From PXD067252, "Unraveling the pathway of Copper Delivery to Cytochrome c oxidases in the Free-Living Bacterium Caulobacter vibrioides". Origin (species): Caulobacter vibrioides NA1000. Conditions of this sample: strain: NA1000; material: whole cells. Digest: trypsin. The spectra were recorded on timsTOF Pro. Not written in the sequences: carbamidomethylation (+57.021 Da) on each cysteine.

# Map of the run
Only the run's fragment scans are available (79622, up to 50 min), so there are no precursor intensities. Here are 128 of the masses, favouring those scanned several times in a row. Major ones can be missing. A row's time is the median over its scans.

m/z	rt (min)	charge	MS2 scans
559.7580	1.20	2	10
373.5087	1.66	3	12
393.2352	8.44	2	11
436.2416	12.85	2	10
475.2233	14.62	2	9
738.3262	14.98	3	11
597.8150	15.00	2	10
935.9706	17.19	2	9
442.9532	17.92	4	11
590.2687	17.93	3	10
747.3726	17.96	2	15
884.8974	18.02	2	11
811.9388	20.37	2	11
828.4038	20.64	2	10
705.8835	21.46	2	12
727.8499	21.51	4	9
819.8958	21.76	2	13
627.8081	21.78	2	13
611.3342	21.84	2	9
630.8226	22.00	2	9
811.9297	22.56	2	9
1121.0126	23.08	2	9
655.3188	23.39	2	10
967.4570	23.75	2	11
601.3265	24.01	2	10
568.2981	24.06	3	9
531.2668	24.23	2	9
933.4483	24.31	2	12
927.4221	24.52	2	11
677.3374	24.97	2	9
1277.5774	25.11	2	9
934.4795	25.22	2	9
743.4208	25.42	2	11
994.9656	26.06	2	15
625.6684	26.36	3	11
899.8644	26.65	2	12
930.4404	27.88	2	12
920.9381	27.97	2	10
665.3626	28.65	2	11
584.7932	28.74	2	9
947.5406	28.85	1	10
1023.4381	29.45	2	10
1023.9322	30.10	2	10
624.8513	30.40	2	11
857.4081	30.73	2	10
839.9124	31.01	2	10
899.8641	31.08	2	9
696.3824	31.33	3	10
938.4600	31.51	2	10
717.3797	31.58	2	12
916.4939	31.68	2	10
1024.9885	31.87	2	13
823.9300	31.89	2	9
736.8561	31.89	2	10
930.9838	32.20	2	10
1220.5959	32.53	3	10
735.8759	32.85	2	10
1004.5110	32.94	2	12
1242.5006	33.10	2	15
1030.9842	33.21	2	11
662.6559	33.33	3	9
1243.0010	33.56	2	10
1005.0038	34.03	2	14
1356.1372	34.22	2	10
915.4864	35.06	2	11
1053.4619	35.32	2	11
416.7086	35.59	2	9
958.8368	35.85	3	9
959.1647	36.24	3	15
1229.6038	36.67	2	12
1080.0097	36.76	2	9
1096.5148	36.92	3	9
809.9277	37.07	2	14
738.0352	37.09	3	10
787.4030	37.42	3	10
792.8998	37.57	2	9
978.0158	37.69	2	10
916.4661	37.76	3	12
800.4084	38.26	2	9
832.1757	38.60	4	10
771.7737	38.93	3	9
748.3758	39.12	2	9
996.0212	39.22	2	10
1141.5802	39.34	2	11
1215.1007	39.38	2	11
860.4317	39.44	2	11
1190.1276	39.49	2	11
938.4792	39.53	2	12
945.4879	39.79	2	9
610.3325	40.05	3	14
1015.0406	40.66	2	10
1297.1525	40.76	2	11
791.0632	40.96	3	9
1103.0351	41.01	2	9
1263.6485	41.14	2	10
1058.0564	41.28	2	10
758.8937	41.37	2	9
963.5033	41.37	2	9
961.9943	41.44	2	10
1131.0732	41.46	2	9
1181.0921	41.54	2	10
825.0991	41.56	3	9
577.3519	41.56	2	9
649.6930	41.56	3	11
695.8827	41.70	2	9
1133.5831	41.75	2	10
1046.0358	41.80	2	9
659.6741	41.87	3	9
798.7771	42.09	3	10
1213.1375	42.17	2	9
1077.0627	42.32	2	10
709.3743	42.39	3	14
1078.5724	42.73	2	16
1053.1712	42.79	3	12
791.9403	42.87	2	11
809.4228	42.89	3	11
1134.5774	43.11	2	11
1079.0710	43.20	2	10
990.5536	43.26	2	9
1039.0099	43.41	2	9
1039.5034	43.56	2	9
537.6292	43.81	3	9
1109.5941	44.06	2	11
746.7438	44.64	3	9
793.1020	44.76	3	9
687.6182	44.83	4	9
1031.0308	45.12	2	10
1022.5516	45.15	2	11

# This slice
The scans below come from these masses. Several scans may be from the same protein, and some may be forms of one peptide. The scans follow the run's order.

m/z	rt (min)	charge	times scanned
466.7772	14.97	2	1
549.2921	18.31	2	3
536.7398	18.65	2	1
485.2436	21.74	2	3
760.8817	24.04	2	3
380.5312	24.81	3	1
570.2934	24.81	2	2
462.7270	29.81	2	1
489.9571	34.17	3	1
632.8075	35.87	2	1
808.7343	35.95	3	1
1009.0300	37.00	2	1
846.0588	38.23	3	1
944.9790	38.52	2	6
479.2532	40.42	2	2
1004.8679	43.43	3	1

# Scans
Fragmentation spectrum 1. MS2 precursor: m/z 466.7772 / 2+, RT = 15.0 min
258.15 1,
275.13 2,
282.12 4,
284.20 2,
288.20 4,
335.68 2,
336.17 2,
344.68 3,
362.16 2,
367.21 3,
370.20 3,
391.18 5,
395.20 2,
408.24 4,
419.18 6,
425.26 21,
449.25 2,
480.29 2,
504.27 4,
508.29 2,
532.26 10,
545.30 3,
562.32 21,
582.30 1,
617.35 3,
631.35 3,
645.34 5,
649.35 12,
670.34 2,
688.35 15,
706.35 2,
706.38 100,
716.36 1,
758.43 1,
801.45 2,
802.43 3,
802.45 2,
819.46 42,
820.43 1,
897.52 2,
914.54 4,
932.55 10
Putative peptide: LLGSHHIR [confident, 99%]
Peak assignments: {"internal LGS": 258.15, "internal HH": 275.13, "internal GSH": 282.12, "b3": 284.20, "y2": 288.20, "y6-H2O++": 344.68, "internal SHH": 362.16, "y3-NH3": 408.24, "internal GSHH": 419.18, "y3": 425.26, "b5": 508.29, "y4-NH3": 545.30, "y4": 562.32, "a6": 617.35, "y5-H2O": 631.35, "b6": 645.34, "y5": 649.35, "y6": 706.38, "b7": 758.43, "y7-H2O": 801.45, "y7-NH3": 802.43, "y7": 819.46, "prec": 932.55}

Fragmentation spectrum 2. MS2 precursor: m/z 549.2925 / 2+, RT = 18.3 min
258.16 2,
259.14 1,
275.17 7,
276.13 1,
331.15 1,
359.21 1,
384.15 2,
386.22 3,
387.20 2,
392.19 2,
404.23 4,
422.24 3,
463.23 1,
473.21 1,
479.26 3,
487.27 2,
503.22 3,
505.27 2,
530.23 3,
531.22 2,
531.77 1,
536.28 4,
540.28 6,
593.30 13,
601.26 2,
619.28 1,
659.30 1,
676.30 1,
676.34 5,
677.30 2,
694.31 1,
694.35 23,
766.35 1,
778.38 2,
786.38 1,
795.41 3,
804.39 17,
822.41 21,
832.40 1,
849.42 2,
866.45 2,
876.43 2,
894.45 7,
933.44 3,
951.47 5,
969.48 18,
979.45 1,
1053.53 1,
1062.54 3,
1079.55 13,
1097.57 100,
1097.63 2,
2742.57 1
Putative peptide: KFQTGGGFAGK [confident, 99%]
Peak assignments: {"b2-H2O": 258.16, "b2-NH3": 259.14, "y3": 275.17, "internal FQ": 276.13, "b3-H2O": 386.22, "b3-NH3": 387.20, "b3": 404.23, "y4": 422.24, "y5": 479.26, "b4-H2O": 487.27, "b4": 505.27, "y6": 536.28, "prec-H2O++": 540.28, "y7": 593.30, "b7": 676.34, "y8": 694.35, "y9": 822.41, "a9": 866.45, "b9-H2O": 876.43, "b9": 894.45, "b10": 951.47, "y10": 969.48, "prec": 1097.57}

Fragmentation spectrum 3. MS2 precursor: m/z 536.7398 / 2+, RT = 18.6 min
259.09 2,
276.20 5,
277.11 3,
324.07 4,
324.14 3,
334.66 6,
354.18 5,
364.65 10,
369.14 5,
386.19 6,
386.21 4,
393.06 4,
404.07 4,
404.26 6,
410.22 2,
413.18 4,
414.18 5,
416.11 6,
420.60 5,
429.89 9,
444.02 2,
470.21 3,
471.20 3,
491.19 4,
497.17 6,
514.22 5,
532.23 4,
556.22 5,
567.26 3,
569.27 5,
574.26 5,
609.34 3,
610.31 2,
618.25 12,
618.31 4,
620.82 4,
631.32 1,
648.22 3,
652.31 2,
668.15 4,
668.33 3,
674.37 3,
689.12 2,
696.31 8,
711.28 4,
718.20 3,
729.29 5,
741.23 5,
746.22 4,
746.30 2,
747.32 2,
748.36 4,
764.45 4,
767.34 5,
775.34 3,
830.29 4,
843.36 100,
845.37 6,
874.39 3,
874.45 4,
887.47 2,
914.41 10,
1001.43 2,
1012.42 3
Putative peptide: ASAPQGFHEE [confident, 99%]
Peak assignments: {"y2-H2O": 259.09, "y2": 277.11, "y6-H2O++": 364.65, "y7-H2O++": 413.18, "internal FHE": 414.18, "internal QGFH": 470.21, "internal GFHE": 471.20, "y5": 618.25, "internal PQGFHE": 696.31, "y6-NH3": 729.29, "y6": 746.30, "y7": 843.36, "y8": 914.41, "y9": 1001.43}

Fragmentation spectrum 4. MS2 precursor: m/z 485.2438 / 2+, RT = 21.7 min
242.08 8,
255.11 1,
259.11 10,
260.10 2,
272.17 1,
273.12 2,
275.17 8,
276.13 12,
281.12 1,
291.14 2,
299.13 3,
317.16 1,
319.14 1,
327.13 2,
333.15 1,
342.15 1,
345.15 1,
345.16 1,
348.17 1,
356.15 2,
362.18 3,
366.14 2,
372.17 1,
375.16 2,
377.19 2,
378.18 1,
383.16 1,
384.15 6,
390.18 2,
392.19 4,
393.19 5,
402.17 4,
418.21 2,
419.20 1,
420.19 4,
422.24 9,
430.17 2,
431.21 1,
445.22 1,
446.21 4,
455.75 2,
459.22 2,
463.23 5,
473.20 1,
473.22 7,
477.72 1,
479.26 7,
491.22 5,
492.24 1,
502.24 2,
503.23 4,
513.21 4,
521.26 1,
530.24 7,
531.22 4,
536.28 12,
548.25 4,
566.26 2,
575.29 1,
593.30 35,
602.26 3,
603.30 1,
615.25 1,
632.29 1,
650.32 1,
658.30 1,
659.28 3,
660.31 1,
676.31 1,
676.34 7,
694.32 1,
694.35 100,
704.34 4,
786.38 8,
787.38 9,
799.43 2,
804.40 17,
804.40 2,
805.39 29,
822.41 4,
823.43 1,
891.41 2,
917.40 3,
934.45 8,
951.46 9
Compared with scan 2, this peptide measures about 128.10 Da lighter. Shared peaks include scan 2's y3, y4, y5, y6, y7, y8 and y9. Moved by the same mass: scan 2's b3 to 276.13 (b2 here), b7 to 548.25 (b6 here).
Putative peptide: FQTGGGFAGK [confident, 99%]
Peak assignments: {"b2-NH3": 259.11, "internal TGGG": 273.12, "y3": 275.17, "b2": 276.13, "internal GGFA": 333.15, "b3": 377.19, "y4": 422.24, "a5": 463.23, "b5-H2O": 473.22, "y5": 479.26, "b5": 491.22, "b6-H2O": 530.24, "b6-NH3": 531.22, "y6": 536.28, "b6": 548.25, "y7": 593.30, "y8-H2O": 676.34, "y8": 694.35, "y9-H2O": 804.40, "y9-NH3": 805.39, "y9": 822.41}

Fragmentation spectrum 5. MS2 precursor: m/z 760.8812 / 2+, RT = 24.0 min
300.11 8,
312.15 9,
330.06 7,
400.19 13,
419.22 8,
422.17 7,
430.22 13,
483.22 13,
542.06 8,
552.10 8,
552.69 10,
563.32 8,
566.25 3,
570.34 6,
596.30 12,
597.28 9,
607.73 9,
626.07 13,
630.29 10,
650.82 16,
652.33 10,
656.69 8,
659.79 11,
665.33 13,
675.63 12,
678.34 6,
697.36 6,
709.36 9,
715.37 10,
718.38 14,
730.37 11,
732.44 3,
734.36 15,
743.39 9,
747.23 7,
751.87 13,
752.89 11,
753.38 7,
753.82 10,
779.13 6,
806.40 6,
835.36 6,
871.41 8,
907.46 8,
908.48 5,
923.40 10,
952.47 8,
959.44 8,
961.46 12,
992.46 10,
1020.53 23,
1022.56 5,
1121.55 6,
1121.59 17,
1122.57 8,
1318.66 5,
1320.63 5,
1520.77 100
Putative peptide: SPNTTITQN[Deamidated]SLTSR [probable, 85%]
Peak assignments: {"b5-H2O": 483.22, "y5": 563.32, "b6-H2O": 596.30, "b6-NH3": 597.28, "y6": 678.34, "b7-H2O": 697.36, "b7": 715.37, "prec-H2O++": 751.87, "y7": 806.40, "y8": 907.46, "y9": 1020.53, "y10": 1121.59, "y12-H2O": 1318.66, "prec": 1520.77}

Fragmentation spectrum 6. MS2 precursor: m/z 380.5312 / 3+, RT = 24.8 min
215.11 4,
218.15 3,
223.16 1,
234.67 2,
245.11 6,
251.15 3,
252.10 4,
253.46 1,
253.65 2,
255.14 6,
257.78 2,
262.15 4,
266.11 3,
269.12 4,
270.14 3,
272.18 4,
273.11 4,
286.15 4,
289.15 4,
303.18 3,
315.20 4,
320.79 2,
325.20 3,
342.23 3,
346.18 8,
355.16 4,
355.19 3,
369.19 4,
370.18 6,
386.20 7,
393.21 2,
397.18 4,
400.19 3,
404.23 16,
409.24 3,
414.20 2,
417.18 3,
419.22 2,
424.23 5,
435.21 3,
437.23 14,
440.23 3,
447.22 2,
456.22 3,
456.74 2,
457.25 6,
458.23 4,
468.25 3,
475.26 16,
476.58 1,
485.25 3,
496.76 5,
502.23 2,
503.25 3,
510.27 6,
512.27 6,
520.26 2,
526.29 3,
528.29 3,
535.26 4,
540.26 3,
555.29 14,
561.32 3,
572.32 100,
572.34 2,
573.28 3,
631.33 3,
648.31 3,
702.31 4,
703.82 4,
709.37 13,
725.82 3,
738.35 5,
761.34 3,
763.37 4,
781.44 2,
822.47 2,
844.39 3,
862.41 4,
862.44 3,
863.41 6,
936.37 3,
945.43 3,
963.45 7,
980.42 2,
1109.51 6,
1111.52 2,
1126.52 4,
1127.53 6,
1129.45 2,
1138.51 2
Putative peptide: MWLHPATQR [confident, 99%]
Peak assignments: {"internal LH-CO": 223.16, "internal LH": 251.15, "internal PAT": 270.14, "y2": 303.18, "y6-H2O++": 346.18, "y6++": 355.19, "y3": 404.23, "internal WLH": 437.23, "y4-H2O": 457.25, "y4-NH3": 458.23, "y5-NH3": 555.29, "y5": 572.32, "y6": 709.37}

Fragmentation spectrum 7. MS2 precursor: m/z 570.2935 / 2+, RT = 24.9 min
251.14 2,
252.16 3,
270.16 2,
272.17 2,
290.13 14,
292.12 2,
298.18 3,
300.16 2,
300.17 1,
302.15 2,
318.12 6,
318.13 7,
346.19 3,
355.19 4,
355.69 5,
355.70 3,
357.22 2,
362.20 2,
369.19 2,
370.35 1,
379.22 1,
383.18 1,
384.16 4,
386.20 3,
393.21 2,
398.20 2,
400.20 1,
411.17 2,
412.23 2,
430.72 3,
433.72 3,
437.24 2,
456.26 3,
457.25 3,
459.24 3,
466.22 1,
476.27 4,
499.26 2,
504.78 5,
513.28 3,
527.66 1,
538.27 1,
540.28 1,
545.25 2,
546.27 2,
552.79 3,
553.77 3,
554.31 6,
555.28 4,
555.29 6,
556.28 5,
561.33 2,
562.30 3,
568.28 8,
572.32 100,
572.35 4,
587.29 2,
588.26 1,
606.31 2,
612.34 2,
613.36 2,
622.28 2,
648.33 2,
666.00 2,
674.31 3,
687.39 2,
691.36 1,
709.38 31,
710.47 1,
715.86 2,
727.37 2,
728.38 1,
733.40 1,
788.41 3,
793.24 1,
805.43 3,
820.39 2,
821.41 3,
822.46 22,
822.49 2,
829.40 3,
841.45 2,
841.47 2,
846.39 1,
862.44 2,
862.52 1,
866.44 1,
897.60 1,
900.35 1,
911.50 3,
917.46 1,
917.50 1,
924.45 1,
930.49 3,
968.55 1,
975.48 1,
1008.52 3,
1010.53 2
Same neutral mass as scan 6, at another charge and at about the same time. Shared peaks include that scan's y5, y6 and y6++.
Putative peptide: MWLHPATQR [confident, 99%]
Peak assignments: {"a2": 290.13, "b2": 318.13, "y6-H2O++": 346.19, "y6++": 355.19, "internal PATQ": 398.20, "y4-H2O": 457.25, "a4": 540.28, "y5-H2O": 554.31, "y5-NH3": 555.29, "b4": 568.28, "y5": 572.32, "y6-H2O": 691.36, "y6": 709.38, "y7-NH3": 805.43, "y7": 822.46, "y8": 1008.52}

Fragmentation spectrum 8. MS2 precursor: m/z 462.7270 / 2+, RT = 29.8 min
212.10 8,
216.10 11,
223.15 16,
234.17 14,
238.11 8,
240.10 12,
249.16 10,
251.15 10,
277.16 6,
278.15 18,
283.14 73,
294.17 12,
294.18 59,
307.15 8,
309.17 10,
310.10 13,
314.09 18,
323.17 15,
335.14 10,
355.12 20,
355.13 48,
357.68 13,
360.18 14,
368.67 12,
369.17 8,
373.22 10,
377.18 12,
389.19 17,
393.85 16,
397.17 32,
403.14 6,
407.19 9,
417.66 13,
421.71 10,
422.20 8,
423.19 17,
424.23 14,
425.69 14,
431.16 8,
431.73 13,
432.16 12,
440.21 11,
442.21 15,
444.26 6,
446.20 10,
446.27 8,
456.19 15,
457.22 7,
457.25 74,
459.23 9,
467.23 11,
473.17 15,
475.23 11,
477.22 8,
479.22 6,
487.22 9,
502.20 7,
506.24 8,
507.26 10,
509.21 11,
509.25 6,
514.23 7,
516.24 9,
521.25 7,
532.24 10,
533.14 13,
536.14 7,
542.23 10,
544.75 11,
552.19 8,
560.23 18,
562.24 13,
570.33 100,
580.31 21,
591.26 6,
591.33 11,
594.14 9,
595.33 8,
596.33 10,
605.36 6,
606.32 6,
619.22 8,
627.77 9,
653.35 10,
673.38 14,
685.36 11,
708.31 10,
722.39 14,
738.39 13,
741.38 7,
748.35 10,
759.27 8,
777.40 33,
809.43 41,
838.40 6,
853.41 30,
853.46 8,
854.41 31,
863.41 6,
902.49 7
Putative peptide: AD[Dehydrated]ADLYFK [possible, 50%] or ADAD[Dehydrated]LYFK [unlikely, 30%]
Positional isomers that this scan does not fully resolve.
Peak assignments (first sequence): {"a3": 212.10, "y2-NH3": 277.16, "y2": 294.18, "b4": 355.13, "internal D[Dehydrated]ADL": 397.17, "internal LYF": 424.23, "y3-NH3": 440.21, "y3": 457.25, "y4": 570.33, "y5": 685.36, "y6-H2O": 738.39, "y7": 853.41, "y7 isotope": 854.41}

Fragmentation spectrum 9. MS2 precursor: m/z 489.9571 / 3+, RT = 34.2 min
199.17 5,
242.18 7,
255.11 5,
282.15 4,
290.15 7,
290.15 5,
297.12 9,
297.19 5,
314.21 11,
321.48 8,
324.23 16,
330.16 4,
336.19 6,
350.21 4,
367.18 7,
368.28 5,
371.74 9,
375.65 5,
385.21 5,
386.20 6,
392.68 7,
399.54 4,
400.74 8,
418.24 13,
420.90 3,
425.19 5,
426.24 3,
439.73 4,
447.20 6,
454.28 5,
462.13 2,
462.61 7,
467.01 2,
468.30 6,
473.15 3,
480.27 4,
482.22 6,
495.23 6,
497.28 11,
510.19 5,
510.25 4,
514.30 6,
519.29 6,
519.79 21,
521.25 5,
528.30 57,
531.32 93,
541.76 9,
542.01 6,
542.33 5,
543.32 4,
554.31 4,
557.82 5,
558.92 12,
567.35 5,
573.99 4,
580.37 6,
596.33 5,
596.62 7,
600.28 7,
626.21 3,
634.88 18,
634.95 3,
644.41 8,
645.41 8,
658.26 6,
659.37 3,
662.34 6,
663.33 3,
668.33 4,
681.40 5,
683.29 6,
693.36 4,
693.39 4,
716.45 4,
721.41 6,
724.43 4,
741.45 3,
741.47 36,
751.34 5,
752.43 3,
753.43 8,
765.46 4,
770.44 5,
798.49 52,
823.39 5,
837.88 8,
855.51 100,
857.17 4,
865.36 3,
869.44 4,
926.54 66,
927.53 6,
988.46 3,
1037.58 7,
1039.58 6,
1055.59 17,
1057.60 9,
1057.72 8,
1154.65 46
Putative peptide: SLIVEAGGPIIKDR [confident, 99%]
Peak assignments: {"y2": 290.15, "b3": 314.21, "internal PII": 324.23, "y3": 418.24, "y4-NH3": 514.30, "y10-H2O++": 519.29, "y10++": 528.30, "y4": 531.32, "internal PIIKD": 567.35, "y5": 644.41, "y6": 741.47, "y7": 798.49, "y8": 855.51, "y9": 926.54, "y10-H2O": 1037.58, "y10": 1055.59, "y11": 1154.65}

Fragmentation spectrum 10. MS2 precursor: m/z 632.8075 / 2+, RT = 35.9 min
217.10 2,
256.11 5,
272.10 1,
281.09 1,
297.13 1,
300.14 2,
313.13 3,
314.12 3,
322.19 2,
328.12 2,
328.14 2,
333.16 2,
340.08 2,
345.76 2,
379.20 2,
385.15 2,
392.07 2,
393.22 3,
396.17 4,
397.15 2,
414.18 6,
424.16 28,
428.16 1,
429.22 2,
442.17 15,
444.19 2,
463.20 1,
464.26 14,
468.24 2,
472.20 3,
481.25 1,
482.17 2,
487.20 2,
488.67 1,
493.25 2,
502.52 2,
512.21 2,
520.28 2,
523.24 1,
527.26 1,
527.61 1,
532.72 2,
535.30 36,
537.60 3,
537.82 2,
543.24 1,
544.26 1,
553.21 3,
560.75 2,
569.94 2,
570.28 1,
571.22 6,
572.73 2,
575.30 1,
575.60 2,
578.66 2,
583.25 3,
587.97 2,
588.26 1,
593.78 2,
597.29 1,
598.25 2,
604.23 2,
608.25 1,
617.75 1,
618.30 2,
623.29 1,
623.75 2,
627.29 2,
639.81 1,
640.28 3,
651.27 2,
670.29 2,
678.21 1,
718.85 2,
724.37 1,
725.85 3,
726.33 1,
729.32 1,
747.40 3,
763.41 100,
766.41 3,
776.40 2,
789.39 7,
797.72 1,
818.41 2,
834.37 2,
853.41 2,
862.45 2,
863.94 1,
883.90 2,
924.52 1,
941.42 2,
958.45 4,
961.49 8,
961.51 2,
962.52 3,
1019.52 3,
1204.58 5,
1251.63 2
Putative peptide: unassigned

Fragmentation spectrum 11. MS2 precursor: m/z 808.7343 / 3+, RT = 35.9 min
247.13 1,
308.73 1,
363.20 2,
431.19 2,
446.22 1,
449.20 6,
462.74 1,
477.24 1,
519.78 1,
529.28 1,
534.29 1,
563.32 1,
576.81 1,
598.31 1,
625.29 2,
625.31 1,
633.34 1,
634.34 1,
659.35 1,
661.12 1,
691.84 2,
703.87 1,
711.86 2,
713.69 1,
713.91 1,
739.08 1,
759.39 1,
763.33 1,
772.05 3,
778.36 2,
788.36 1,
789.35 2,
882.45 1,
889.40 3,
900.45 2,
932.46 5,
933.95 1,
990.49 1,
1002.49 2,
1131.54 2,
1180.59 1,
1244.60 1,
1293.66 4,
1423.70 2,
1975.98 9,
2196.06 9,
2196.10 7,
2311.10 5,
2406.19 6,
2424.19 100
Putative peptide: LDGYITDKHHLELTYFDTSR [confident, 99%]
Peak assignments: {"y3": 363.20, "b4-H2O": 431.19, "b4": 449.20, "y5": 625.29, "b12++": 711.86, "b13-H2O++": 759.39, "b7": 778.36, "y6": 788.36, "y7": 889.40, "b15++": 900.45, "y8": 1002.49, "y9": 1131.54, "b10": 1180.59, "y10": 1244.60, "b11": 1293.66, "y16": 1975.98, "y18": 2196.06, "y19": 2311.10, "prec": 2424.19}

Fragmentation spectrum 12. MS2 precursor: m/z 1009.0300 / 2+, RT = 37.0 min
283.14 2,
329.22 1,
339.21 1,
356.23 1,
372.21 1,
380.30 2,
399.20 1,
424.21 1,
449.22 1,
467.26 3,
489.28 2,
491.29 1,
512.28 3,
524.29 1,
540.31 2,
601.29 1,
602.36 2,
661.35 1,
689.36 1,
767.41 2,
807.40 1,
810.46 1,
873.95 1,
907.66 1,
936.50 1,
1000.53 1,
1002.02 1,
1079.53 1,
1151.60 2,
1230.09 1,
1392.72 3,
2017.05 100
Putative peptide: AGAAGALGGAVAAGQEYIEGRK [probable, 90%]
Peak assignments: {"b6": 399.20, "y4": 489.28, "b7": 512.28, "y5": 602.36, "y18++": 873.95, "y20-NH3++": 936.50, "prec-NH3++": 1000.53, "y9": 1079.53, "prec": 2017.05}

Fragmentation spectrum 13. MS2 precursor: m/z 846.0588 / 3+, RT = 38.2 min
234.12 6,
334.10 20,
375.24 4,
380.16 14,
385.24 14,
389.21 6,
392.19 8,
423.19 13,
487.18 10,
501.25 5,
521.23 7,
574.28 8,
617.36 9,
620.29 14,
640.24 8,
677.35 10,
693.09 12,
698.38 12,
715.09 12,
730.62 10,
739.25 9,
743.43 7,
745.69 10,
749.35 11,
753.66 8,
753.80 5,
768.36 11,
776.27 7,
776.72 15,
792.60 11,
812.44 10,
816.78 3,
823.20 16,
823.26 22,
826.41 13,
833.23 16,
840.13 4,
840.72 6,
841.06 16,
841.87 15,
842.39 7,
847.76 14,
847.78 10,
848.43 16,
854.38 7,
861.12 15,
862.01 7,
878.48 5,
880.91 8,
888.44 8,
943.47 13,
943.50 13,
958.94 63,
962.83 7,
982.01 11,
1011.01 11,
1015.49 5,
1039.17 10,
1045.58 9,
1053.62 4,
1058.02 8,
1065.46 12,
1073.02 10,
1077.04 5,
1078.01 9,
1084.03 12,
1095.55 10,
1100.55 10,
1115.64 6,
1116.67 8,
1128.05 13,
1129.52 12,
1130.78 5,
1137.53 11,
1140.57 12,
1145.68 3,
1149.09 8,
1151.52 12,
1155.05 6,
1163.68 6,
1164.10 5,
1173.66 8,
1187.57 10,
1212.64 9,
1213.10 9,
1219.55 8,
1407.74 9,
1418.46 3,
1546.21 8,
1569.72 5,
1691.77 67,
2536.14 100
Putative peptide: VYEDLFSLTDEHEM[Oxidation]GHIELSR [probable, 90%]
Peak assignments: {"y3": 375.24, "b3": 392.19, "y5": 617.36, "b5": 620.29, "b6-H2O": 749.35, "a7": 826.41, "b7": 854.38, "y16++": 958.94, "y17++": 1015.49, "y18++": 1073.02, "y19++": 1137.53, "y13": 1569.72}

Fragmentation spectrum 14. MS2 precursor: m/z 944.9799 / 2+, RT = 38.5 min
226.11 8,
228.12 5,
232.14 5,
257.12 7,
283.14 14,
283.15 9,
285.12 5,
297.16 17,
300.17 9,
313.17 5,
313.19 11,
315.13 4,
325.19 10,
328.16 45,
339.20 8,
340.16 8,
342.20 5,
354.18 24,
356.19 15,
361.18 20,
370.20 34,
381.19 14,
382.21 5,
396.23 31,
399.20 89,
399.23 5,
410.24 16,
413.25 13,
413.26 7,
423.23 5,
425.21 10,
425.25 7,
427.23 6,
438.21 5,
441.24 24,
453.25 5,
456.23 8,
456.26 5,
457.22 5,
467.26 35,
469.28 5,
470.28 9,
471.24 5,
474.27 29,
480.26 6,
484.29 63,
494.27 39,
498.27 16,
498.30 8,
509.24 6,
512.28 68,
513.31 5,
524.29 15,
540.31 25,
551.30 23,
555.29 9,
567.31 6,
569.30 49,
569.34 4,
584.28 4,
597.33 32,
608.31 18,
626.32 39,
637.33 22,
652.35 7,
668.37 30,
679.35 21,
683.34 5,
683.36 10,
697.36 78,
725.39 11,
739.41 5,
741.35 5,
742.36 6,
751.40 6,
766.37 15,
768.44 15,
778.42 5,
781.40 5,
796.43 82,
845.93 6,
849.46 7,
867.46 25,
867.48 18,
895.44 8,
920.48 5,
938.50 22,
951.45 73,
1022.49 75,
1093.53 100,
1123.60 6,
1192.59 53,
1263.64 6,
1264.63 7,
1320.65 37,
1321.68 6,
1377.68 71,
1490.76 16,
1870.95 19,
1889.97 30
Relative to scan 12, this peptide measures about 128.10 Da lighter. Recurring here: scan 12's b6 and b7. Shifted by that mass: scan 12's y4 to 361.18 (y3 here), y5 to 474.27 (y4 here).
Putative peptide: AGAAGALGGAVAAGQEYIEGR [confident, 99%]
Peak assignments: {"y2": 232.14, "internal AGQ": 257.12, "a5": 300.17, "internal AGAL": 313.19, "internal GQE": 315.13, "b5": 328.16, "y3": 361.18, "b6-H2O": 381.19, "b6": 399.20, "y4-H2O": 456.26, "y4": 474.27, "a7": 484.29, "b7-H2O": 494.27, "b7": 512.28, "b8-H2O": 551.30, "b8": 569.30, "b9-H2O": 608.31, "b9": 626.32, "y5": 637.33, "b10-H2O": 679.35, "b10": 697.36, "y6": 766.37, "a11": 768.44, "b11-H2O": 778.42, "y16++": 781.40, "b11": 796.43, "b12-H2O": 849.46, "b12": 867.46, "b13-H2O": 920.48, "b13": 938.50, "y8": 951.45, "y9": 1022.49, "y10": 1093.53, "b15": 1123.60, "y11": 1192.59, "y12": 1263.64, "y13": 1320.65, "y14": 1377.68, "y15": 1490.76}

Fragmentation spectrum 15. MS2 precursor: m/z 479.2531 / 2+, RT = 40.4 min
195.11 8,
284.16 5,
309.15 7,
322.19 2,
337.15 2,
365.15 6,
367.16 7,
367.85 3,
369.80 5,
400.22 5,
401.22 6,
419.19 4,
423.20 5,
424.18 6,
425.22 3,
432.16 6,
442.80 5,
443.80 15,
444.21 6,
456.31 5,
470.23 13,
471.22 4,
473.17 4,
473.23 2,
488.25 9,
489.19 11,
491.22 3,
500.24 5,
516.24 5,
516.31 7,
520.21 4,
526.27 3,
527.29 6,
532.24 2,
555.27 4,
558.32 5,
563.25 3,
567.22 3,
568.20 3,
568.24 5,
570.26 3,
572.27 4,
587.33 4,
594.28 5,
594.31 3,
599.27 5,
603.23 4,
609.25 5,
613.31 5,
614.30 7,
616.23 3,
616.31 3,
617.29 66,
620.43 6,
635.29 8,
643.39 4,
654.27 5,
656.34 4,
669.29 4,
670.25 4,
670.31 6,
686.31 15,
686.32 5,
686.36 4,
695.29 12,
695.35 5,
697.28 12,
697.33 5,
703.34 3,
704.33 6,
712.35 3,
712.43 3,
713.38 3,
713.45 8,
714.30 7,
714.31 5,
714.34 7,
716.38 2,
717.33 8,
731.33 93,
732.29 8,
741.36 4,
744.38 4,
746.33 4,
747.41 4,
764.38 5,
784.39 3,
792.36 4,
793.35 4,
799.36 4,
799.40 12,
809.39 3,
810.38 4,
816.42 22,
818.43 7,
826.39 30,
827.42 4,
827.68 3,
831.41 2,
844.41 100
Putative peptide: ILDQSQ[Deamidated]PR [probable, 95%]
Peak assignments: {"y3": 401.22, "y4-H2O": 470.23, "y4-NH3": 471.22, "y4": 488.25, "y5-NH3": 599.27, "y5": 616.31, "b6": 686.32, "y6-NH3": 714.30, "y6": 731.33, "y7": 844.41}

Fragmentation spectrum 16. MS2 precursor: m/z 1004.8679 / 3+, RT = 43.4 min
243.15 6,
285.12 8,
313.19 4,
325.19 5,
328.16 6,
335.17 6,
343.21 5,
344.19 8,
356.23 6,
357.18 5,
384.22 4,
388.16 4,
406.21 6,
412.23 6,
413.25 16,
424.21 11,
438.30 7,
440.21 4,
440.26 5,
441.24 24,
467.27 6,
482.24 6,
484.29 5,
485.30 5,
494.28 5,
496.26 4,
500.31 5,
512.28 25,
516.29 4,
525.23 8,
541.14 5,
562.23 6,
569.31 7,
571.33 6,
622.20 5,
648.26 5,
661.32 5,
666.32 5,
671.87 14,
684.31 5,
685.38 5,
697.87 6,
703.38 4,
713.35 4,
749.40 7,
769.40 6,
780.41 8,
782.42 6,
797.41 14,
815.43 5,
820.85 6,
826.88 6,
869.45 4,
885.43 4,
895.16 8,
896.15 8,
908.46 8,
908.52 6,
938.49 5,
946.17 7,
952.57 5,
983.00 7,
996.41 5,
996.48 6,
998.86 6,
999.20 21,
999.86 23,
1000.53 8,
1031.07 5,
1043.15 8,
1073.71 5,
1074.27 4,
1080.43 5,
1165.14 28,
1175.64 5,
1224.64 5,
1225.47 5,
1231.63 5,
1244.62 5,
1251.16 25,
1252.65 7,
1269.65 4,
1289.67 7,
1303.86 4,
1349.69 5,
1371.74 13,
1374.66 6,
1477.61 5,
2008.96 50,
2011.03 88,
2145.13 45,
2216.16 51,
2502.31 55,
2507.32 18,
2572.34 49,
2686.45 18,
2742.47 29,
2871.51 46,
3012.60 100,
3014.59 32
Putative peptide: AAQGLAGDLASTTLLATDKPVLM[Oxidation]APAMNVR [likely, 75%] or AAQGLAGDLASTTLLATDKPVLMAPAM[Oxidation]NVR [unlikely, 15%]
Positional isomers that this scan does not fully resolve.
Peak assignments (first sequence): {"a3": 243.15, "b4": 328.16, "y6++": 344.19, "internal LAGD": 357.18, "a5": 413.25, "b5-NH3": 424.21, "b5": 441.24, "a6": 484.29, "b6-H2O": 494.28, "b6": 512.28, "b7": 569.31, "b8-H2O": 666.32, "y12++": 671.87, "b9": 797.41, "y15++": 815.43, "prec-H2O+++": 998.86, "prec-NH3+++": 999.20, "y22++": 1165.14, "y24++": 1251.16, "b14-H2O": 1252.65, "y27++": 1371.74, "y20": 2145.13, "y21": 2216.16, "y25": 2572.34, "y27": 2742.47, "prec": 3012.60}

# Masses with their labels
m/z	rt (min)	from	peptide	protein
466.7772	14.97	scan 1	LLGSHHIR	OAR protein (A0A0H3C6X0)
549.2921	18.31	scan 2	KFQTGGGFAGK	OAR protein (A0A0H3C6X0)
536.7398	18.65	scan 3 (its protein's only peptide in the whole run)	ASAPQGFHEE	parD1 (rests on one peptide)
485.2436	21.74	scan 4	FQTGGGFAGK	OAR protein (A0A0H3C6X0)
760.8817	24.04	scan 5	SPNTTITQN[Deamidated]SLTSR	OAR protein (A0A0H3C6X0)
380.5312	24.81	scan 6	MWLHPATQR	coaBC
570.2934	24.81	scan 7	MWLHPATQR	coaBC
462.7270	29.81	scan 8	AD[Dehydrated]ADLYFK (uncertain)	OAR protein (A0A0H3C6X0), if the peptide is right
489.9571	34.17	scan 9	SLIVEAGGPIIKDR	OAR protein (A0A0H3C6X0)
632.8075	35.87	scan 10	unknown	-
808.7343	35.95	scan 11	LDGYITDKHHLELTYFDTSR	OAR protein (A0A0H3C6X0)
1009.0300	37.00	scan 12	AGAAGALGGAVAAGQEYIEGRK	OAR protein (A0A0H3C6X0)
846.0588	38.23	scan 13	VYEDLFSLTDEHEM[Oxidation]GHIELSR	coaBC
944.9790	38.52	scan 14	AGAAGALGGAVAAGQEYIEGR	OAR protein (A0A0H3C6X0)
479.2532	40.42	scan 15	ILDQSQ[Deamidated]PR	ArsR family/SAM-dependent transcriptional regulator (A0A0H3C9V6)
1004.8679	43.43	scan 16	AAQGLAGDLASTTLLATDKPVLM[Oxidation]APAMNVR (site uncertain)	coaBC

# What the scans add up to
- Scans 1, 2, 4, 5, 9, 11, 12 and 14: 8 peptides of OAR protein (CCNA_00974, A0A0H3C6X0). These scans cover residues 289-302, 306-319, 356-375, 485-492 and 519-550 of its 1055 residues. Scan 8 may belong here too.
- Scans 6, 7, 13 and 16: 3 peptides of Coenzyme A biosynthesis bifunctional protein CoaBC (coaBC, A0A0H3CEG5). These scans cover residues 58-78 and 96-134 of its 398 residues.